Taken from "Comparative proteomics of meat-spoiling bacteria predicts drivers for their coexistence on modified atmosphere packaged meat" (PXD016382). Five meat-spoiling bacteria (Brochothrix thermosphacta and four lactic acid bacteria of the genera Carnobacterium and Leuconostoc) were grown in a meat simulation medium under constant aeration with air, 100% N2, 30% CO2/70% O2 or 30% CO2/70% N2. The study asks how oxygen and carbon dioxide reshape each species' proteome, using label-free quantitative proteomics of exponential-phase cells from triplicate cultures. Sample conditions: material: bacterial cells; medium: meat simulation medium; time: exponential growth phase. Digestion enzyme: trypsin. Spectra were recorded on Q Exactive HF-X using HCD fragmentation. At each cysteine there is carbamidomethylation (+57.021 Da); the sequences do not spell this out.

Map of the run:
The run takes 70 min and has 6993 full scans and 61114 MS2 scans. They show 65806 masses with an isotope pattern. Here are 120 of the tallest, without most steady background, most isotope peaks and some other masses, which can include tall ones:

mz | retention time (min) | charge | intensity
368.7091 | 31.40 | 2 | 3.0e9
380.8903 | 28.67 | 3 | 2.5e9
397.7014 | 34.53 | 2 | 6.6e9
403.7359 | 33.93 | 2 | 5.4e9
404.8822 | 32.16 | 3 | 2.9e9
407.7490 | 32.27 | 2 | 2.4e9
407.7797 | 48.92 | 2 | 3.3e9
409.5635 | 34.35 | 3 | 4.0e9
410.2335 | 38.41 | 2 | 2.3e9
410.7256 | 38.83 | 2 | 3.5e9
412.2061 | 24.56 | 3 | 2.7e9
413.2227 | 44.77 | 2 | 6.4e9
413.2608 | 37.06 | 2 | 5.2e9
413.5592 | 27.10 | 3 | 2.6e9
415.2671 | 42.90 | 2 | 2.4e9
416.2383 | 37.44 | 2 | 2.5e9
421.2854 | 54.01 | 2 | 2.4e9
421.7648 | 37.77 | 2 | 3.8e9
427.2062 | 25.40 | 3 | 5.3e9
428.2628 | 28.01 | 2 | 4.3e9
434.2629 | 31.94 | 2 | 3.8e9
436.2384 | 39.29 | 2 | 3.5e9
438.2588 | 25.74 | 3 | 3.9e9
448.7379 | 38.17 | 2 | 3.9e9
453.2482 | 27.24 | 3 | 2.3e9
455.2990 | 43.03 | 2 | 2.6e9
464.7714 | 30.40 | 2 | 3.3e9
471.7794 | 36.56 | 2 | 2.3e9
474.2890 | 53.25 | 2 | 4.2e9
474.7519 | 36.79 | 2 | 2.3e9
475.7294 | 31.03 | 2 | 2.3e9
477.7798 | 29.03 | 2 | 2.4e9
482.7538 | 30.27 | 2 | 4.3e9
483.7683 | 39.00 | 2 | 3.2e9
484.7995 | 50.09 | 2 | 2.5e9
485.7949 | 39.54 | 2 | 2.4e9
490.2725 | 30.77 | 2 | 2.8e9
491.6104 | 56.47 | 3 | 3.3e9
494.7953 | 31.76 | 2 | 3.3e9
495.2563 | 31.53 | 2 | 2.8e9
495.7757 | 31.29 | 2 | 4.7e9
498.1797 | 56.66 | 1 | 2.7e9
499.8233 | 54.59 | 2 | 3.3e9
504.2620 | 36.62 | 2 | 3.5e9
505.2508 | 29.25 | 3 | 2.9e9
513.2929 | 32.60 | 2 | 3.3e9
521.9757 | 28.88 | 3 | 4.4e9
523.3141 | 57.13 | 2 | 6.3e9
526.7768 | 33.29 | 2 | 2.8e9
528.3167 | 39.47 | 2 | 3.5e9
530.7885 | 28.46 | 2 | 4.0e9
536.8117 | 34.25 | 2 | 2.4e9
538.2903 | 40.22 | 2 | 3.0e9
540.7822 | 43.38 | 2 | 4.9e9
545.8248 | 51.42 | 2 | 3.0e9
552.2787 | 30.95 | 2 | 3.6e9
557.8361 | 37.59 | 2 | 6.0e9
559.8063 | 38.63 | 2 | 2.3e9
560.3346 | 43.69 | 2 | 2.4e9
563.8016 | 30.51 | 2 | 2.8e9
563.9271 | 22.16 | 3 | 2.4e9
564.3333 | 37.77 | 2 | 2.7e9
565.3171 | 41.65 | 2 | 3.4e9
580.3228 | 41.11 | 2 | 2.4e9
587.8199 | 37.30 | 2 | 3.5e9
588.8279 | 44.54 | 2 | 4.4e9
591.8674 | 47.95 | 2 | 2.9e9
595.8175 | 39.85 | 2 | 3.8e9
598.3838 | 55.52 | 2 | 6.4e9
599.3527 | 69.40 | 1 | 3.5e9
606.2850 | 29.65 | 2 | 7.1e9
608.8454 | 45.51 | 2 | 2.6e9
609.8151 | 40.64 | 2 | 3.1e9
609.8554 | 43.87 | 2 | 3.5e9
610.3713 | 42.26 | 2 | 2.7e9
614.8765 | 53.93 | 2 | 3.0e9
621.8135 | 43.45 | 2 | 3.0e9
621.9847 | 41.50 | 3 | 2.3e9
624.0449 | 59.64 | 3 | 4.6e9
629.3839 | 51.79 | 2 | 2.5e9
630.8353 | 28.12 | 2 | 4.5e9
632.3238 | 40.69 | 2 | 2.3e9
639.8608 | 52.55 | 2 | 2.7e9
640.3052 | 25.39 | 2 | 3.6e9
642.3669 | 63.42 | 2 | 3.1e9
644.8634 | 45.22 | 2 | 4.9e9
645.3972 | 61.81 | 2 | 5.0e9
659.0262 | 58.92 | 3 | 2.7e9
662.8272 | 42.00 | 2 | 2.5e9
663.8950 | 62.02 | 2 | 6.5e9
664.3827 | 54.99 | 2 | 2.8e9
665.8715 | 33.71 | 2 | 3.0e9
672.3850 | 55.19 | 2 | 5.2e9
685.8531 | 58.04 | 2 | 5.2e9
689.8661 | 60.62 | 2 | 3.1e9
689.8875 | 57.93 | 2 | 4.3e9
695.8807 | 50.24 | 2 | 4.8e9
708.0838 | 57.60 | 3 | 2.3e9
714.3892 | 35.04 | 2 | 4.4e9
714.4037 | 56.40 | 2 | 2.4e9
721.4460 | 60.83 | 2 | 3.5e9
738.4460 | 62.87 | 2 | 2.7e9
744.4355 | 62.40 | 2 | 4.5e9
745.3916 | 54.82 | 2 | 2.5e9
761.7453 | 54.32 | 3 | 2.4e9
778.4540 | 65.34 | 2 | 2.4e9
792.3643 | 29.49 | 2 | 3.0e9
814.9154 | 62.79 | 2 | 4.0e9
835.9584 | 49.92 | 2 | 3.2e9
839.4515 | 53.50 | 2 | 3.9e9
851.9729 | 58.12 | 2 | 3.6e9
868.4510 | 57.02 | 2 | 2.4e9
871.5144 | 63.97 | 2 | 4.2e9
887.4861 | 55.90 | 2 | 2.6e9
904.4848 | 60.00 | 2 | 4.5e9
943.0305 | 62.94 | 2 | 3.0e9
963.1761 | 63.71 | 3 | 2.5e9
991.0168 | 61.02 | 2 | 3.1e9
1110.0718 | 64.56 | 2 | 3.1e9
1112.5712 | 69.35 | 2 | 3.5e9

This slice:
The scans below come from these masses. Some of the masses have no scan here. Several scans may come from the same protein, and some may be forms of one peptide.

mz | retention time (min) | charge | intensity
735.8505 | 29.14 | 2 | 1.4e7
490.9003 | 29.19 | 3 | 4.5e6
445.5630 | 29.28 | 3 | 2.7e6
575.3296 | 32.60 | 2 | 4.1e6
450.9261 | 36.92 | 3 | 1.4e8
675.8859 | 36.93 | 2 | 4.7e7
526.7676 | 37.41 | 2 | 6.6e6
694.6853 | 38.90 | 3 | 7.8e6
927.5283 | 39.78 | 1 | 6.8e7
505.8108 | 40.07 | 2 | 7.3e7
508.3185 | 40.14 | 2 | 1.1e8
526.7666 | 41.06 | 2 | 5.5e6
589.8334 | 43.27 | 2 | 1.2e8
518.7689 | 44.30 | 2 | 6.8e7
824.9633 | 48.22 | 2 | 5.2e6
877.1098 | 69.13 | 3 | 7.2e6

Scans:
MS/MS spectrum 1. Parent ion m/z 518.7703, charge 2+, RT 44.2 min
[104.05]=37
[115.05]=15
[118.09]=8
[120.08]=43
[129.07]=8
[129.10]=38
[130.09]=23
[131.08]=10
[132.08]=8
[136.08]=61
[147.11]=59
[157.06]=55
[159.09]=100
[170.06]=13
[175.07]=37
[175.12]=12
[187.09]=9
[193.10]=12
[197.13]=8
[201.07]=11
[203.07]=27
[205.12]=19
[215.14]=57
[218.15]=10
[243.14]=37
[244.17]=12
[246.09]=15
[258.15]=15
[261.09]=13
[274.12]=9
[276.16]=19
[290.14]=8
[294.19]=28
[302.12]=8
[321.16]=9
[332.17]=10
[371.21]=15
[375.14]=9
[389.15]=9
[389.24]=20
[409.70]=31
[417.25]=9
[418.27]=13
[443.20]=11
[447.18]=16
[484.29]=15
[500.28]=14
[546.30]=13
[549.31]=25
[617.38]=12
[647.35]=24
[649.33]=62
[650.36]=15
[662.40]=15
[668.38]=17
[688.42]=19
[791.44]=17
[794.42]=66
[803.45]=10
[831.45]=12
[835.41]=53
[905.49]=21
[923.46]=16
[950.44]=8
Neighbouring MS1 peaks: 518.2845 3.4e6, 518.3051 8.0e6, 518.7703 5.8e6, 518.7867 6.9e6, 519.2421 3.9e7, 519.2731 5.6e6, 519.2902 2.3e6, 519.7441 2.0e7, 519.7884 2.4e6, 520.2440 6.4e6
Top candidate: MNEIMSLAK, probability 0.99
Protein: 23S rRNA (Guanosine(2251)-2'-O)-methyltransferase RlmB (CKN69_03425, A0A2R7ZQY6)
What each peak is: 147.11 y_1, 218.15 y_2, 418.27 y_4, 549.31 y_5, 662.40 y_6, 791.44 y_7, 905.49 y_8, 246.09 b_2, 375.14 b_3, 129.10 y_1-H2O, 130.09 y_1-NH3, 104.05 imm. M

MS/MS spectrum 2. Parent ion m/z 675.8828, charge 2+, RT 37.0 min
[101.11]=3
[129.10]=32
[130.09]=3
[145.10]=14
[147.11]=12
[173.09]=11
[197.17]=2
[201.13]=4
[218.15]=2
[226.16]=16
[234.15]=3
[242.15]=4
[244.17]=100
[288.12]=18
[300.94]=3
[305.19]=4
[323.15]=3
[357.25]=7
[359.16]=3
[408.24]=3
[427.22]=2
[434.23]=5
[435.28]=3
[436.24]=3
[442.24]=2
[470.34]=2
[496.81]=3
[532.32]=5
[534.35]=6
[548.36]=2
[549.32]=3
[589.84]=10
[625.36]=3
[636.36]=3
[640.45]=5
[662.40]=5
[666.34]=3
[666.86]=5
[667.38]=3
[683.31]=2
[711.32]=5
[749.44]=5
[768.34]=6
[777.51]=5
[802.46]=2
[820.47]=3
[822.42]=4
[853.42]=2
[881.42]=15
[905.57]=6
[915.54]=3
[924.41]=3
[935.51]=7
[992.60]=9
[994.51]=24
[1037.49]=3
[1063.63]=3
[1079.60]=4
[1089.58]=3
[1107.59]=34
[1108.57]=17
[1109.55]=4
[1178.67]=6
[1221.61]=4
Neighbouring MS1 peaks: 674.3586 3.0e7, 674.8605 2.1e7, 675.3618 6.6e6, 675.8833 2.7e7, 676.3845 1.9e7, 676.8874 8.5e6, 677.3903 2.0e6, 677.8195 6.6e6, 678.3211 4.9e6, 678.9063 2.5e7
Top candidate: TADASGAHGIIIPK, probability 0.99
Protein: 23S rRNA (Guanosine(2251)-2'-O)-methyltransferase RlmB (CKN69_03425, A0A2R7ZQY6)
What each peak is: 147.11 y_1, 244.17 y_2, 357.25 y_3, 470.34 y_4, 640.45 y_6, 777.51 y_7, 905.57 y_9, 992.60 y_10, 496.81 y_10++, 532.32 y_11++, 1178.67 y_12, 589.84 y_12++, 625.36 y_13++, 173.09 b_2, 288.12 b_3, 359.16 b_4, 711.32 b_8, 768.34 b_9, 881.42 b_10, 994.51 b_11, 1107.59 b_12, 129.10 y_1-H2O, 130.09 y_1-NH3, 226.16 y_2-H2O, 1089.58 b_12-H2O, 145.10 a_2, 853.42 a_10, 1079.60 a_12, 323.15 int. GAHG, 101.11 imm. K

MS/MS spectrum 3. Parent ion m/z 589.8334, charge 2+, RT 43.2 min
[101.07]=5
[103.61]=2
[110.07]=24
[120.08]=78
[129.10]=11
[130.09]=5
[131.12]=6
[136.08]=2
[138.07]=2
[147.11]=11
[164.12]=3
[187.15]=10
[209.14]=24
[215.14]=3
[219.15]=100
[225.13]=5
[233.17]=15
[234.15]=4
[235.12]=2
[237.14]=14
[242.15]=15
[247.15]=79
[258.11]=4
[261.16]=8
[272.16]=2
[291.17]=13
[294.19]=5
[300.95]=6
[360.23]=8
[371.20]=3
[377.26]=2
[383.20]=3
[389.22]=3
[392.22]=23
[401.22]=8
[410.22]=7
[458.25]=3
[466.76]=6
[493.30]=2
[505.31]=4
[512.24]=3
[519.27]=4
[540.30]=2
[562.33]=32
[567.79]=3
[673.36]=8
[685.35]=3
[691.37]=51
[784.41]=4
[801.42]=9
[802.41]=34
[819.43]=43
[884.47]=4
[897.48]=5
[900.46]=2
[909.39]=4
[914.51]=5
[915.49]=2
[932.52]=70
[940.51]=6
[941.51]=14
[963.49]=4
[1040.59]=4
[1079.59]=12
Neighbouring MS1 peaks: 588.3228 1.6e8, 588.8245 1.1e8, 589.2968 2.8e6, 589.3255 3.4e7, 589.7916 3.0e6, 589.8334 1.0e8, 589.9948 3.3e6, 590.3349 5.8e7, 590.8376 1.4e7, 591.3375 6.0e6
Top candidate: VFLQEGLTGSK, probability 0.99
Protein: 23S rRNA (Guanosine(2251)-2'-O)-methyltransferase RlmB (CKN69_03425, A0A2R7ZQY6)
What each peak is: 147.11 y_1, 234.15 y_2, 291.17 y_3, 392.22 y_4, 505.31 y_5, 562.33 y_6, 691.37 y_7, 819.43 y_8, 410.22 y_8++, 932.52 y_9, 466.76 y_9++, 1079.59 y_10, 540.30 y_10++, 247.15 b_2, 360.23 b_3, 129.10 y_1-H2O, 130.09 y_1-NH3, 673.36 y_7-H2O, 801.42 y_8-H2O, 802.41 y_8-NH3, 401.22 y_8-H2O++, 914.51 y_9-H2O, 915.49 y_9-NH3, 458.25 y_9-NH3++, 219.15 a_2, 187.15 int. LT-CO, 215.14 int. LT, 233.17 int. FL-CO, 242.15 int. LQ, 258.11 int. QE, 261.16 int. FL, 272.16 int. GLT, 371.20 int. LQE, 389.22 int. FLQ, 101.07 imm. Q, 120.08 imm. F

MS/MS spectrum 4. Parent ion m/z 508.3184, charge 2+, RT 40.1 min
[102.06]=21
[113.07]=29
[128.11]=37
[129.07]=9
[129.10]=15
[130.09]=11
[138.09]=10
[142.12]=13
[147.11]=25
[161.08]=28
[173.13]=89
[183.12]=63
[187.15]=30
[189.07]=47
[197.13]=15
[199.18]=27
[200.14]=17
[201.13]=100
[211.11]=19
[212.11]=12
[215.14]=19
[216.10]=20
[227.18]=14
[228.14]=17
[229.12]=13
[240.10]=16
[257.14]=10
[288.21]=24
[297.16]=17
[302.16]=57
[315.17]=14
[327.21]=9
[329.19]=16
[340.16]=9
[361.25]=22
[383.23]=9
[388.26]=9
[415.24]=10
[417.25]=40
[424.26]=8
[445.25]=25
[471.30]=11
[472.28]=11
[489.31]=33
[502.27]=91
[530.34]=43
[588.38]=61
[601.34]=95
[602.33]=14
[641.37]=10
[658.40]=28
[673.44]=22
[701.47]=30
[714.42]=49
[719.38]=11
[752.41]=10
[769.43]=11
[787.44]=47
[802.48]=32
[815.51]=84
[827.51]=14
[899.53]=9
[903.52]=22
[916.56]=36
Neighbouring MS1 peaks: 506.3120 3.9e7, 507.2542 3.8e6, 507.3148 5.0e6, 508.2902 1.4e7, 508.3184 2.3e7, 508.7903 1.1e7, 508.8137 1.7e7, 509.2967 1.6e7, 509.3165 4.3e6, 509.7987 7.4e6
Top candidate: VTNLVQTIK, probability 0.99
Protein: 23S rRNA (Guanosine(2251)-2'-O)-methyltransferase RlmB (CKN69_03425, A0A2R7ZQY6)
What each peak is: 147.11 y_1, 361.25 y_3, 489.31 y_4, 588.38 y_5, 701.47 y_6, 815.51 y_7, 916.56 y_8, 201.13 b_2, 315.17 b_3, 129.10 y_1-H2O, 130.09 y_1-NH3, 471.30 y_4-H2O, 472.28 y_4-NH3, 899.53 y_8-NH3, 183.12 b_2-H2O, 297.16 b_3-H2O, 173.13 a_2, 327.21 int. NLV, 329.19 int. TNL
Probable co-eluting peptide: GMIIVGPNSK/2 at m/z 508.29, with 189.07 b_2, 302.16 b_3, 445.25 y_4, 502.27 y_5, 601.34 y_6, 714.42 y_7, 827.51 y_8

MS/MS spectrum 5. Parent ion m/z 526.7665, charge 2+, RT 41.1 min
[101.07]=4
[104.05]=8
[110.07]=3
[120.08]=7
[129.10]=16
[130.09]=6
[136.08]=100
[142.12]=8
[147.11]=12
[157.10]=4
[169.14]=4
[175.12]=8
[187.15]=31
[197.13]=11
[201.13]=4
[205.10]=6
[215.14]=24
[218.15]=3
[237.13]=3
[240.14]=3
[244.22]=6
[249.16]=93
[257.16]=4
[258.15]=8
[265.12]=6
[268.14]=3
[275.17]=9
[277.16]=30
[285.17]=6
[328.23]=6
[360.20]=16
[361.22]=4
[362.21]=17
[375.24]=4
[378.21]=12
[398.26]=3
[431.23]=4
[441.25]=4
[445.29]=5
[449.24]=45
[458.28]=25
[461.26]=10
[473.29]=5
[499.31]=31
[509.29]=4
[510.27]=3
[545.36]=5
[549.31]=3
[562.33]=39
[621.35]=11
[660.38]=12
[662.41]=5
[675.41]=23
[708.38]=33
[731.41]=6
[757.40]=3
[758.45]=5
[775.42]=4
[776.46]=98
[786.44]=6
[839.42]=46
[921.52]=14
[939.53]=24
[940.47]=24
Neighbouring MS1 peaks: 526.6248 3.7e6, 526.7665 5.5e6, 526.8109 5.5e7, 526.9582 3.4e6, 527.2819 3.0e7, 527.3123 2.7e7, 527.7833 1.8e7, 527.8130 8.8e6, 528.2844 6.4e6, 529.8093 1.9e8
Top candidate: MNEIM[+15.9949]SLAK, probability 0.60; M[+15.9949]NEIMSLAK, probability 0.30
The site of the modification is ambiguous.
Protein: 23S rRNA (Guanosine(2251)-2'-O)-methyltransferase RlmB (CKN69_03425, A0A2R7ZQY6)
What each peak is under the best match: 147.11 y_1, 218.15 y_2, 130.09 y_1-NH3, 201.13 y_2-NH3, 660.38 y_6-H2O, 104.05 imm. M

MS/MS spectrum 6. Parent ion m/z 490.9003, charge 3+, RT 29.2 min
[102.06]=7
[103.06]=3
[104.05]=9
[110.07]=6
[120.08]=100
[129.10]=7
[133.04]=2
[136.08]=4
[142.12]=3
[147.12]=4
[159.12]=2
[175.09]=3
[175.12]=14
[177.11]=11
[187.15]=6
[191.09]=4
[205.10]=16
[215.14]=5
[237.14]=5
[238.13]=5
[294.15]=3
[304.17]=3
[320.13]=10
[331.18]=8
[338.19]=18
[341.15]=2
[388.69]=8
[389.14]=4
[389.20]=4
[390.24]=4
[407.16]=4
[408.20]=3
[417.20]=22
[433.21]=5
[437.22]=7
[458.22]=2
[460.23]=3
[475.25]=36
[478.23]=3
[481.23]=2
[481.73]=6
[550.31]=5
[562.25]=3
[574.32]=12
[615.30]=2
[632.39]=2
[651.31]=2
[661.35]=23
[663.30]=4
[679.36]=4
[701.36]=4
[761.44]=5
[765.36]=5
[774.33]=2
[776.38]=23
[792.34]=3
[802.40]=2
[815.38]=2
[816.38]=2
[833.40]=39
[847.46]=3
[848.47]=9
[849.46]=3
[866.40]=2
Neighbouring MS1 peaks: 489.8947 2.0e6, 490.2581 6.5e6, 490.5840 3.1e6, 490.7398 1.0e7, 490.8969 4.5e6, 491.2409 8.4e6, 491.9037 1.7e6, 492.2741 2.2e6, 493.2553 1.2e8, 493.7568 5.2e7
Top candidate: HVAEIEETEEER, probability 0.90
Protein: 23S rRNA (Guanosine(2251)-2'-O)-methyltransferase RlmB (CKN69_03425, A0A2R7ZQY6)
What each peak is: 175.12 y_1, 304.17 y_2, 433.21 y_3, 562.25 y_4, 663.30 y_5, 792.34 y_6, 237.14 b_2, 437.22 b_4, 550.31 b_5, 679.36 b_6, 102.06 imm. E, 110.07 imm. H
Probable co-eluting peptide: FGDSVHYR/2 at m/z 490.74, with 205.10 b_2, 320.13 b_3, 338.19 y_2, 407.16 b_4, 475.25 y_3, 574.32 y_4, 661.35 y_5, 776.38 y_6, 833.40 y_7

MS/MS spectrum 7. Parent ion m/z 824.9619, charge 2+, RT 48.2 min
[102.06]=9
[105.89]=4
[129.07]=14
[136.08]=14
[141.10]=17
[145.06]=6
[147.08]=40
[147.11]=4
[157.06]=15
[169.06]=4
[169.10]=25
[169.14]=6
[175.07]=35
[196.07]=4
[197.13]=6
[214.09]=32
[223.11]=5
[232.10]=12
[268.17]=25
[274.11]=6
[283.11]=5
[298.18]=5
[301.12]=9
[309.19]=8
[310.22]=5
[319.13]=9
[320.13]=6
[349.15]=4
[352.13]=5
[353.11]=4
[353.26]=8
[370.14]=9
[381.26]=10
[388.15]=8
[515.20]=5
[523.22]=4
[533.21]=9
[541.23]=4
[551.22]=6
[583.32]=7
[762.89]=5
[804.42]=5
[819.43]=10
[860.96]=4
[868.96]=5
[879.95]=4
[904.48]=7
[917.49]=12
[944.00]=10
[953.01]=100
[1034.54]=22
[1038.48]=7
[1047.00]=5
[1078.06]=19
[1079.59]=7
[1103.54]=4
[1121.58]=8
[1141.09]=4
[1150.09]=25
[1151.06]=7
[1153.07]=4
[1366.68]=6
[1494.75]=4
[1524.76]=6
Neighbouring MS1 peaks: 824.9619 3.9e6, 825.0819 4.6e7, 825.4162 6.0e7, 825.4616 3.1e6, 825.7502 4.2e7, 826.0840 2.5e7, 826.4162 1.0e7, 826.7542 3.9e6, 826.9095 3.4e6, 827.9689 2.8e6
Compared with scan 3, the neutral mass is about 470.26 Da heavier. Recurring here: scan 3's y_1, y_8 and y_10.
Top candidate: DINKVFLQEGLTGSK, probability 0.60; something unlisted, probability 0.40
Protein: 23S rRNA (Guanosine(2251)-2'-O)-methyltransferase RlmB (CKN69_03425, A0A2R7ZQY6), if the peptide is right
What each peak is: 147.11 y_1, 819.43 y_8, 1079.59 y_10

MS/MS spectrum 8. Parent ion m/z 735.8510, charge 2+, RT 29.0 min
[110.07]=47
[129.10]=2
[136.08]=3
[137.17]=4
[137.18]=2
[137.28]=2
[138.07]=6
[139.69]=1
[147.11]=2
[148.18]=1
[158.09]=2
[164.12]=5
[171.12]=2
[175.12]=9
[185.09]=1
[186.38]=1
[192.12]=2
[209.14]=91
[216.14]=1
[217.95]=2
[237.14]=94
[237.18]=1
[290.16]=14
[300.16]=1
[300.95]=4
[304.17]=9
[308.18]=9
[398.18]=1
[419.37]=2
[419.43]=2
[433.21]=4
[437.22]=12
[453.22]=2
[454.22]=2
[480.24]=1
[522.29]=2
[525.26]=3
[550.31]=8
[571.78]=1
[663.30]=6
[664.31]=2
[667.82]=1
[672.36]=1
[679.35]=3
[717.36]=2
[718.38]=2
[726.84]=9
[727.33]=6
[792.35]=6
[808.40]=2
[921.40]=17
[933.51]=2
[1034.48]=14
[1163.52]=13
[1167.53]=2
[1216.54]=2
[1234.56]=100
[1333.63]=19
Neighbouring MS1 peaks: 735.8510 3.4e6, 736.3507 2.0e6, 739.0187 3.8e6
Same neutral mass as scan 6, at another charge and at about the same time. Shared peaks include scan 6's b_4, b_5, b_6, y_1, y_2, y_3, y_5 and y_6.
Top candidate: HVAEIEETEEER, probability 0.99
Protein: 23S rRNA (Guanosine(2251)-2'-O)-methyltransferase RlmB (CKN69_03425, A0A2R7ZQY6)
What each peak is: 175.12 y_1, 304.17 y_2, 433.21 y_3, 663.30 y_5, 792.35 y_6, 921.40 y_7, 1034.48 y_8, 1163.52 y_9, 1234.56 y_10, 1333.63 y_11, 237.14 b_2, 308.18 b_3, 437.22 b_4, 550.31 b_5, 679.35 b_6, 808.40 b_7, 1167.53 b_10, 158.09 y_1-NH3, 1216.54 y_10-H2O, 290.16 b_3-H2O, 209.14 a_2, 726.84 prec-H2O++, 727.33 prec-NH3++, 171.12 int. VA, 300.16 int. VAE, 110.07 imm. H

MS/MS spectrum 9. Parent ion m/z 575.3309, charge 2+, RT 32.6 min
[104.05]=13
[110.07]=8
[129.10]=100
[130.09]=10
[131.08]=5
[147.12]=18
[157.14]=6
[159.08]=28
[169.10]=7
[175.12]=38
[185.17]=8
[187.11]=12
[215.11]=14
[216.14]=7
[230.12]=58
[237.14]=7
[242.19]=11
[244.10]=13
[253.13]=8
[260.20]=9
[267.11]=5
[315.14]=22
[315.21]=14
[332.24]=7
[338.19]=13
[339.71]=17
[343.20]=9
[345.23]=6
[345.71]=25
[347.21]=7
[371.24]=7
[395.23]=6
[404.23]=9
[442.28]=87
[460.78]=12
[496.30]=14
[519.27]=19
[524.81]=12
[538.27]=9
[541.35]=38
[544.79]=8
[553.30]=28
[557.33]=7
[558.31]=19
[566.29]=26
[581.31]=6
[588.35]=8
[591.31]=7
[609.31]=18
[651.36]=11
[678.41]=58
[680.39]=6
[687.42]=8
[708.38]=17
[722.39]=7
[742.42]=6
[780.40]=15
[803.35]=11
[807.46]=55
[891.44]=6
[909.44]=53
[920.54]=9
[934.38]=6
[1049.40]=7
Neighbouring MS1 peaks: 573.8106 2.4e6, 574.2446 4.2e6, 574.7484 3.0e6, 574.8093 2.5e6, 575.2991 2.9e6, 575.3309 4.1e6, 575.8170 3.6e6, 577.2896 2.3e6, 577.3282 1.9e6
Top candidate: TGAIEHVPVAR, probability 0.99
Protein: 23S rRNA (Guanosine(2251)-2'-O)-methyltransferase RlmB (CKN69_03425, A0A2R7ZQY6)
What each peak is: 175.12 y_1, 345.23 y_3, 442.28 y_4, 541.35 y_5, 678.41 y_6, 339.71 y_6++, 807.46 y_7, 404.23 y_7++, 920.54 y_8, 460.78 y_8++, 496.30 y_9++, 524.81 y_10++, 159.08 b_2, 230.12 b_3, 343.20 b_4, 609.31 b_6, 708.38 b_7, 395.23 y_7-H2O++, 131.08 a_2, 315.21 a_4, 581.31 a_6, 680.39 a_7, 237.14 int. HV, 267.11 int. EH, 110.07 imm. H

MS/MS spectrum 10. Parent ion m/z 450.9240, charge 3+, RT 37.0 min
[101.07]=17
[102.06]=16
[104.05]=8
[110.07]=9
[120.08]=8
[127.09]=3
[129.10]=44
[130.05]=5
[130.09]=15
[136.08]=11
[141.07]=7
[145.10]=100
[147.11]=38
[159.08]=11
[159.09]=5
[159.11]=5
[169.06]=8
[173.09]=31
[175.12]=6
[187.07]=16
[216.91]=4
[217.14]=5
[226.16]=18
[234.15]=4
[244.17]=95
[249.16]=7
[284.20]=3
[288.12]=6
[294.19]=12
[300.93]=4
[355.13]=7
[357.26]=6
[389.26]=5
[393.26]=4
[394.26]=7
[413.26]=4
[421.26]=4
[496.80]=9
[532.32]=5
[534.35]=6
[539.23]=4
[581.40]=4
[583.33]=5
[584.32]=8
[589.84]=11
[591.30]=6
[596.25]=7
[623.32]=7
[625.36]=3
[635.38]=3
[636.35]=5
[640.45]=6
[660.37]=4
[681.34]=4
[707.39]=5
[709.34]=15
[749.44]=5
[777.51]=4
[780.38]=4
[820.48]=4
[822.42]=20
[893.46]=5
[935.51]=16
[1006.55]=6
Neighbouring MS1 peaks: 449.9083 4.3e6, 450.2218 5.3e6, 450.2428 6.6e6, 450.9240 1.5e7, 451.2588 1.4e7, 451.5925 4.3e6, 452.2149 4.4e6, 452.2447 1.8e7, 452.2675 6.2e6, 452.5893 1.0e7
The same neutral mass as scan 2, at another charge and at about the same time. The peaks in common include that scan's y_2, y_3, y_6, y_7, y_10++, y_11++, y_12++ and y_13++.
Top candidate: TADASGAHGIIIPK, probability 0.99
Protein: 23S rRNA (Guanosine(2251)-2'-O)-methyltransferase RlmB (CKN69_03425, A0A2R7ZQY6)
What each peak is: 147.11 y_1, 244.17 y_2, 357.26 y_3, 640.45 y_6, 777.51 y_7, 389.26 y_7++, 496.80 y_10++, 532.32 y_11++, 589.84 y_12++, 625.36 y_13++, 173.09 b_2, 288.12 b_3, 129.10 y_1-H2O, 130.09 y_1-NH3, 226.16 y_2-H2O, 145.10 a_2, 141.07 int. AS-H2O, 159.08 int. AS, 187.07 int. AD, 284.20 int. GII, 421.26 int. HGII, 110.07 imm. H

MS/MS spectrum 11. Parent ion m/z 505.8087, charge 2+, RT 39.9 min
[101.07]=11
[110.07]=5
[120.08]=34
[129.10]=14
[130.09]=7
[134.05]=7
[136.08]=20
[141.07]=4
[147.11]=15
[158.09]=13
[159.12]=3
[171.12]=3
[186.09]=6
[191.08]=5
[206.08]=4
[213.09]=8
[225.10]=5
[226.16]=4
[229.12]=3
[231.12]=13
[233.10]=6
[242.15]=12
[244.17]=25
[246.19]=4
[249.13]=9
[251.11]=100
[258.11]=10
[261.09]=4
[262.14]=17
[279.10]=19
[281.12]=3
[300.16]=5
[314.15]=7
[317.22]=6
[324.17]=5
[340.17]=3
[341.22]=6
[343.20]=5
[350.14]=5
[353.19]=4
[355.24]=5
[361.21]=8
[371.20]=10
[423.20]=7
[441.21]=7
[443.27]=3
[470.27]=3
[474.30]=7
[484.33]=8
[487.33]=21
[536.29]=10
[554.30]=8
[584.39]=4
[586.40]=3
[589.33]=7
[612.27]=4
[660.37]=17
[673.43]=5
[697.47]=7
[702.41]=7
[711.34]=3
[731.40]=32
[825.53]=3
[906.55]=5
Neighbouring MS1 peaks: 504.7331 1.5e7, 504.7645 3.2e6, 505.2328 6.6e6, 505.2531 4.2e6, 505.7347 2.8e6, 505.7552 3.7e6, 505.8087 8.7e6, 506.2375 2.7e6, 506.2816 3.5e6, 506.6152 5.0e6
Top candidate: NAQIQLVPK, probability 0.90
Protein: 23S rRNA (Guanosine(2251)-2'-O)-methyltransferase RlmB (CKN69_03425, A0A2R7ZQY6)
What each peak is: 147.11 y_1, 244.17 y_2, 584.39 y_5, 697.47 y_6, 825.53 y_7, 186.09 b_2, 314.15 b_3, 129.10 y_1-H2O, 130.09 y_1-NH3, 226.16 y_2-H2O, 158.09 a_2, 101.07 imm. Q
Probable co-eluting peptide: DYAADLVDK/2 at m/z 505.25, with 262.14 y_2, 279.10 b_2, 350.14 b_3, 361.21 y_3, 474.30 y_4, 589.33 y_5, 660.37 y_6, 731.40 y_7

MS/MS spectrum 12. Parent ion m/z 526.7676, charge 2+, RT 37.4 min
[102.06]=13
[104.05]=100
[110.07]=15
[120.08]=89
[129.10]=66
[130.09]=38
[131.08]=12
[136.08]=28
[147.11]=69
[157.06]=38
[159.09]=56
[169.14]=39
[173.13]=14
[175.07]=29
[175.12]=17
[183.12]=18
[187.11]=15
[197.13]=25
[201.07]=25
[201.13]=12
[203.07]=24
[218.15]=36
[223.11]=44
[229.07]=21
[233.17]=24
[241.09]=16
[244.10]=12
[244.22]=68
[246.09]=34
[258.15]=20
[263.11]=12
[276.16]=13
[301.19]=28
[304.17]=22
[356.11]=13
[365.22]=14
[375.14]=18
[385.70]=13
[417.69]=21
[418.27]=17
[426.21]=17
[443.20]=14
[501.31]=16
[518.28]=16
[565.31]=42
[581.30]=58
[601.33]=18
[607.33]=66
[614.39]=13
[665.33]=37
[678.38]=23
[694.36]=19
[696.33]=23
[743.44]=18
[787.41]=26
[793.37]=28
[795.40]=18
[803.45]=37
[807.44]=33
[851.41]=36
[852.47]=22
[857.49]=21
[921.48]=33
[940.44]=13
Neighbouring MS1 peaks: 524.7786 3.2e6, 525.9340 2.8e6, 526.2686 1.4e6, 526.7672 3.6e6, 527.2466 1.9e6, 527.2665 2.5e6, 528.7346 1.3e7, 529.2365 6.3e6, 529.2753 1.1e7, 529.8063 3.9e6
Relative to scan 1, this peptide measures about 15.99 Da heavier. Recurring here: that scan's b_2, b_3, y_1, y_2 and y_4. Moved by the same mass: that scan's y_5 to 565.31, y_7 to 807.44, y_8 to 921.48.
Top candidate: MNEIM[+15.9949]SLAK, probability 0.99
Protein: 23S rRNA (Guanosine(2251)-2'-O)-methyltransferase RlmB (CKN69_03425, A0A2R7ZQY6)
What each peak is: 147.11 y_1, 218.15 y_2, 418.27 y_4, 565.31 y_5, 807.44 y_7, 921.48 y_8, 246.09 b_2, 375.14 b_3, 129.10 y_1-H2O, 130.09 y_1-NH3, 201.13 y_2-NH3, 501.31 y_5-CH4SO, 614.39 y_6-CH4SO, 743.44 y_7-CH4SO, 857.49 y_8-CH4SO, 229.07 b_2-NH3, 102.06 imm. E, 104.05 imm. M

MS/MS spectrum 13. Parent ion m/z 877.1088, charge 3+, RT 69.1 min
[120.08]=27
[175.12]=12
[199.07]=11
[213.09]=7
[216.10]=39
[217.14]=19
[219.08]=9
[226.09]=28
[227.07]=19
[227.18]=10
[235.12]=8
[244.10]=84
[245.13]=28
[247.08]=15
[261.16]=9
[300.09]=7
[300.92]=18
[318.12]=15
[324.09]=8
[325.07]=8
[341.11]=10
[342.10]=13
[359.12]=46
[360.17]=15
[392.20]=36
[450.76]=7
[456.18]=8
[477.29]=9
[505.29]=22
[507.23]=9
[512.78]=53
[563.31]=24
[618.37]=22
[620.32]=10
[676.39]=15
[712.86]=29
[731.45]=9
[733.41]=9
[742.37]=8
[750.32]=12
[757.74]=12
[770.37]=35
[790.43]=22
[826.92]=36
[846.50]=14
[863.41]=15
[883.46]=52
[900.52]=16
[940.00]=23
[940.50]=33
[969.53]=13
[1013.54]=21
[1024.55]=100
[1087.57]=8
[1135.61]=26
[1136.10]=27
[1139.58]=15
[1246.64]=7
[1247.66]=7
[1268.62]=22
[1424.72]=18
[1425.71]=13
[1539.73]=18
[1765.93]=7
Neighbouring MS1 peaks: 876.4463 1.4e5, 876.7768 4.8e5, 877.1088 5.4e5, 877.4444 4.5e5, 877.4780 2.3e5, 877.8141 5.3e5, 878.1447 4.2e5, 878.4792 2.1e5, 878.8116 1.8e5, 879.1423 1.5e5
Top candidate: NEDPFFILLDGVEDPHNLGSIMR isolated at M+1, probability 0.99
Protein: 23S rRNA (Guanosine(2251)-2'-O)-methyltransferase RlmB (CKN69_03425, A0A2R7ZQY6)
What each peak is: 175.12 y_1, 563.31 y_5, 676.39 y_6, 790.43 y_7, 1024.55 y_9, 512.78 y_9++, 1139.58 y_10, 1268.62 y_11, 1424.72 y_13, 712.86 y_13++, 1539.73 y_14, 770.37 y_14++, 826.92 y_15++, 1765.93 y_16, 883.46 y_16++, 940.00 y_17++, 1013.54 y_18++, 1135.61 y_20++, 244.10 b_2, 359.12 b_3, 456.18 b_4, 750.32 b_6, 863.41 b_7, 245.13 y_4-NH3++, 226.09 b_2-H2O, 227.07 b_2-NH3, 341.11 b_3-H2O, 342.10 b_3-NH3, 216.10 a_2, 213.09 int. DP, 227.18 int. IL, 235.12 int. PH, 261.16 int. FI, 392.20 int. PFF, 505.29 int. PFFI, 507.23 int. DPFF, 618.37 int. PFFIL, 731.45 int. PFFILL, 120.08 imm. F, 940.50 y_17++ isotope

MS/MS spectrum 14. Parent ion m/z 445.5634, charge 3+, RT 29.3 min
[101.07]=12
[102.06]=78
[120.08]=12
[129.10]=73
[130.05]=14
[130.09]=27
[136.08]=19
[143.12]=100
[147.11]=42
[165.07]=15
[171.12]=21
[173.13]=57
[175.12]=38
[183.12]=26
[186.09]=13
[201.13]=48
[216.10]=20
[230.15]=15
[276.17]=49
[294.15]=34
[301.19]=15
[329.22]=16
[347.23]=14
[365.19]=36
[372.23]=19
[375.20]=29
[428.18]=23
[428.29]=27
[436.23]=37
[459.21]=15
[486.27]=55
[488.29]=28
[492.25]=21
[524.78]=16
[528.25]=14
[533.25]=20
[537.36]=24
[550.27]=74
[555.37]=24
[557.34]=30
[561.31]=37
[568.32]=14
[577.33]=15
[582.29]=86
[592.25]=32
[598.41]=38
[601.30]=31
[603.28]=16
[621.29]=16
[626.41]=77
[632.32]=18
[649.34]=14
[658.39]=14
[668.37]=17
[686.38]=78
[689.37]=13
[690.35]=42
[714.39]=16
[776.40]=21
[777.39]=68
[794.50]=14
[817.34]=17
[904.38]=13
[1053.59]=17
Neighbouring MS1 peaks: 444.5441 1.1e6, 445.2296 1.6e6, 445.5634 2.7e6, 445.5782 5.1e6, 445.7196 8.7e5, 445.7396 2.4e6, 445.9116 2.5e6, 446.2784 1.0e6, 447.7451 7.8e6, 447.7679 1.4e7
Top candidate: not identified

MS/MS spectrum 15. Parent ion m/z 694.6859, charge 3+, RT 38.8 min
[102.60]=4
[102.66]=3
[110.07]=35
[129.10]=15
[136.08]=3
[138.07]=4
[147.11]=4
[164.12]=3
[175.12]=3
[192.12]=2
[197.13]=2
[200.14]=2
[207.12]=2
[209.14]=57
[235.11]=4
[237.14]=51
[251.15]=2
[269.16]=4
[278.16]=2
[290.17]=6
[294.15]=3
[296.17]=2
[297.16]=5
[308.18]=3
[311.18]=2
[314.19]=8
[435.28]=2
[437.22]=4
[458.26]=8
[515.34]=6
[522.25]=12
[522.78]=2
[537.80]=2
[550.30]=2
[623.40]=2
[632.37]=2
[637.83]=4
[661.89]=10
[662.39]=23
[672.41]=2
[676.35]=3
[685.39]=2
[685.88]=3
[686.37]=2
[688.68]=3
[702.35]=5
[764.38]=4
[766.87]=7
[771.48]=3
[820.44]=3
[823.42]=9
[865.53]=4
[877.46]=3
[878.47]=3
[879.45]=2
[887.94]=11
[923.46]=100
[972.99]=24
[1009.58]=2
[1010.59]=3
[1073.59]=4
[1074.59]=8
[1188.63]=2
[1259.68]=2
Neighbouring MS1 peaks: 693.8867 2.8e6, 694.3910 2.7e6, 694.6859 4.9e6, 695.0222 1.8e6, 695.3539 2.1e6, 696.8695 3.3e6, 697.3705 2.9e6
Against scan 8, the neutral mass is about 611.35 Da heavier. Recurring here: scan 8's b_2, b_3, b_4, b_5 and y_1.
Top candidate: HVAEIEETEEERDLVAGR, probability 0.99
Protein: 23S rRNA (Guanosine(2251)-2'-O)-methyltransferase RlmB (CKN69_03425, A0A2R7ZQY6)
What each peak is: 175.12 y_1, 515.34 y_5, 522.78 y_9++, 637.83 y_11++, 702.35 y_12++, 766.87 y_13++, 823.42 y_14++, 887.94 y_15++, 923.46 y_16++, 972.99 y_17++, 237.14 b_2, 308.18 b_3, 437.22 b_4, 550.30 b_5, 290.17 b_3-H2O, 209.14 a_2, 688.68 prec-H2O+++, 110.07 imm. H
Probable co-eluting peptide: KANPVILEPMM[+15.9949]K/2 at m/z 693.89, with 147.11 y_1, 200.14 b_2, 294.15 y_2, 314.19 b_3, 522.25 y_4, 623.40 b_6, 764.38 y_6, 865.53 b_8, 877.46 y_7, 1073.59 y_9

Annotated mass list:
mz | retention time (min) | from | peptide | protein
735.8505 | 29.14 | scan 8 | HVAEIEETEEER | 23S rRNA (Guanosine(2251)-2'-O)-methyltransferase RlmB (A0A2R7ZQY6)
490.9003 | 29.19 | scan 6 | HVAEIEETEEER | 23S rRNA (Guanosine(2251)-2'-O)-methyltransferase RlmB (A0A2R7ZQY6)
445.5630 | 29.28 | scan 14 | unassigned | -
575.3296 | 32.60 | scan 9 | TGAIEHVPVAR | 23S rRNA (Guanosine(2251)-2'-O)-methyltransferase RlmB (A0A2R7ZQY6)
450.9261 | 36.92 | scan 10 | TADASGAHGIIIPK | 23S rRNA (Guanosine(2251)-2'-O)-methyltransferase RlmB (A0A2R7ZQY6)
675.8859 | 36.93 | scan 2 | TADASGAHGIIIPK | 23S rRNA (Guanosine(2251)-2'-O)-methyltransferase RlmB (A0A2R7ZQY6)
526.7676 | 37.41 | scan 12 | MNEIM[+15.9949]SLAK | 23S rRNA (Guanosine(2251)-2'-O)-methyltransferase RlmB (A0A2R7ZQY6)
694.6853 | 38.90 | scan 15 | HVAEIEETEEERDLVAGR | 23S rRNA (Guanosine(2251)-2'-O)-methyltransferase RlmB (A0A2R7ZQY6)
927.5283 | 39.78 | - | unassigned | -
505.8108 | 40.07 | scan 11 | NAQIQLVPK | 23S rRNA (Guanosine(2251)-2'-O)-methyltransferase RlmB (A0A2R7ZQY6)
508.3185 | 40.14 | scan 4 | VTNLVQTIK | 23S rRNA (Guanosine(2251)-2'-O)-methyltransferase RlmB (A0A2R7ZQY6)
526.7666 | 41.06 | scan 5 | MNEIM[+15.9949]SLAK (site uncertain) | 23S rRNA (Guanosine(2251)-2'-O)-methyltransferase RlmB (A0A2R7ZQY6)
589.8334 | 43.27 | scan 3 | VFLQEGLTGSK | 23S rRNA (Guanosine(2251)-2'-O)-methyltransferase RlmB (A0A2R7ZQY6)
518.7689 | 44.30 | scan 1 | MNEIMSLAK | 23S rRNA (Guanosine(2251)-2'-O)-methyltransferase RlmB (A0A2R7ZQY6)
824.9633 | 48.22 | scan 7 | DINKVFLQEGLTGSK (uncertain) | 23S rRNA (Guanosine(2251)-2'-O)-methyltransferase RlmB (A0A2R7ZQY6), if the peptide is right
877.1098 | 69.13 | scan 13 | NEDPFFILLDGVEDPHNLGSIMR isolated at M+1 | 23S rRNA (Guanosine(2251)-2'-O)-methyltransferase RlmB (A0A2R7ZQY6)

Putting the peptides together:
- Scans 1, 2, 3, 4, 5, 6, 8, 9, 10, 11, 12, 13 and 15: 9 peptides of 23S rRNA (Guanosine(2251)-2'-O)-methyltransferase RlmB (CKN69_03425, A0A2R7ZQY6). These scans cover residues 36-53, 69-88, 91-99, 137-173 and 188-207 of its 289 residues. Scan 7 may belong here too.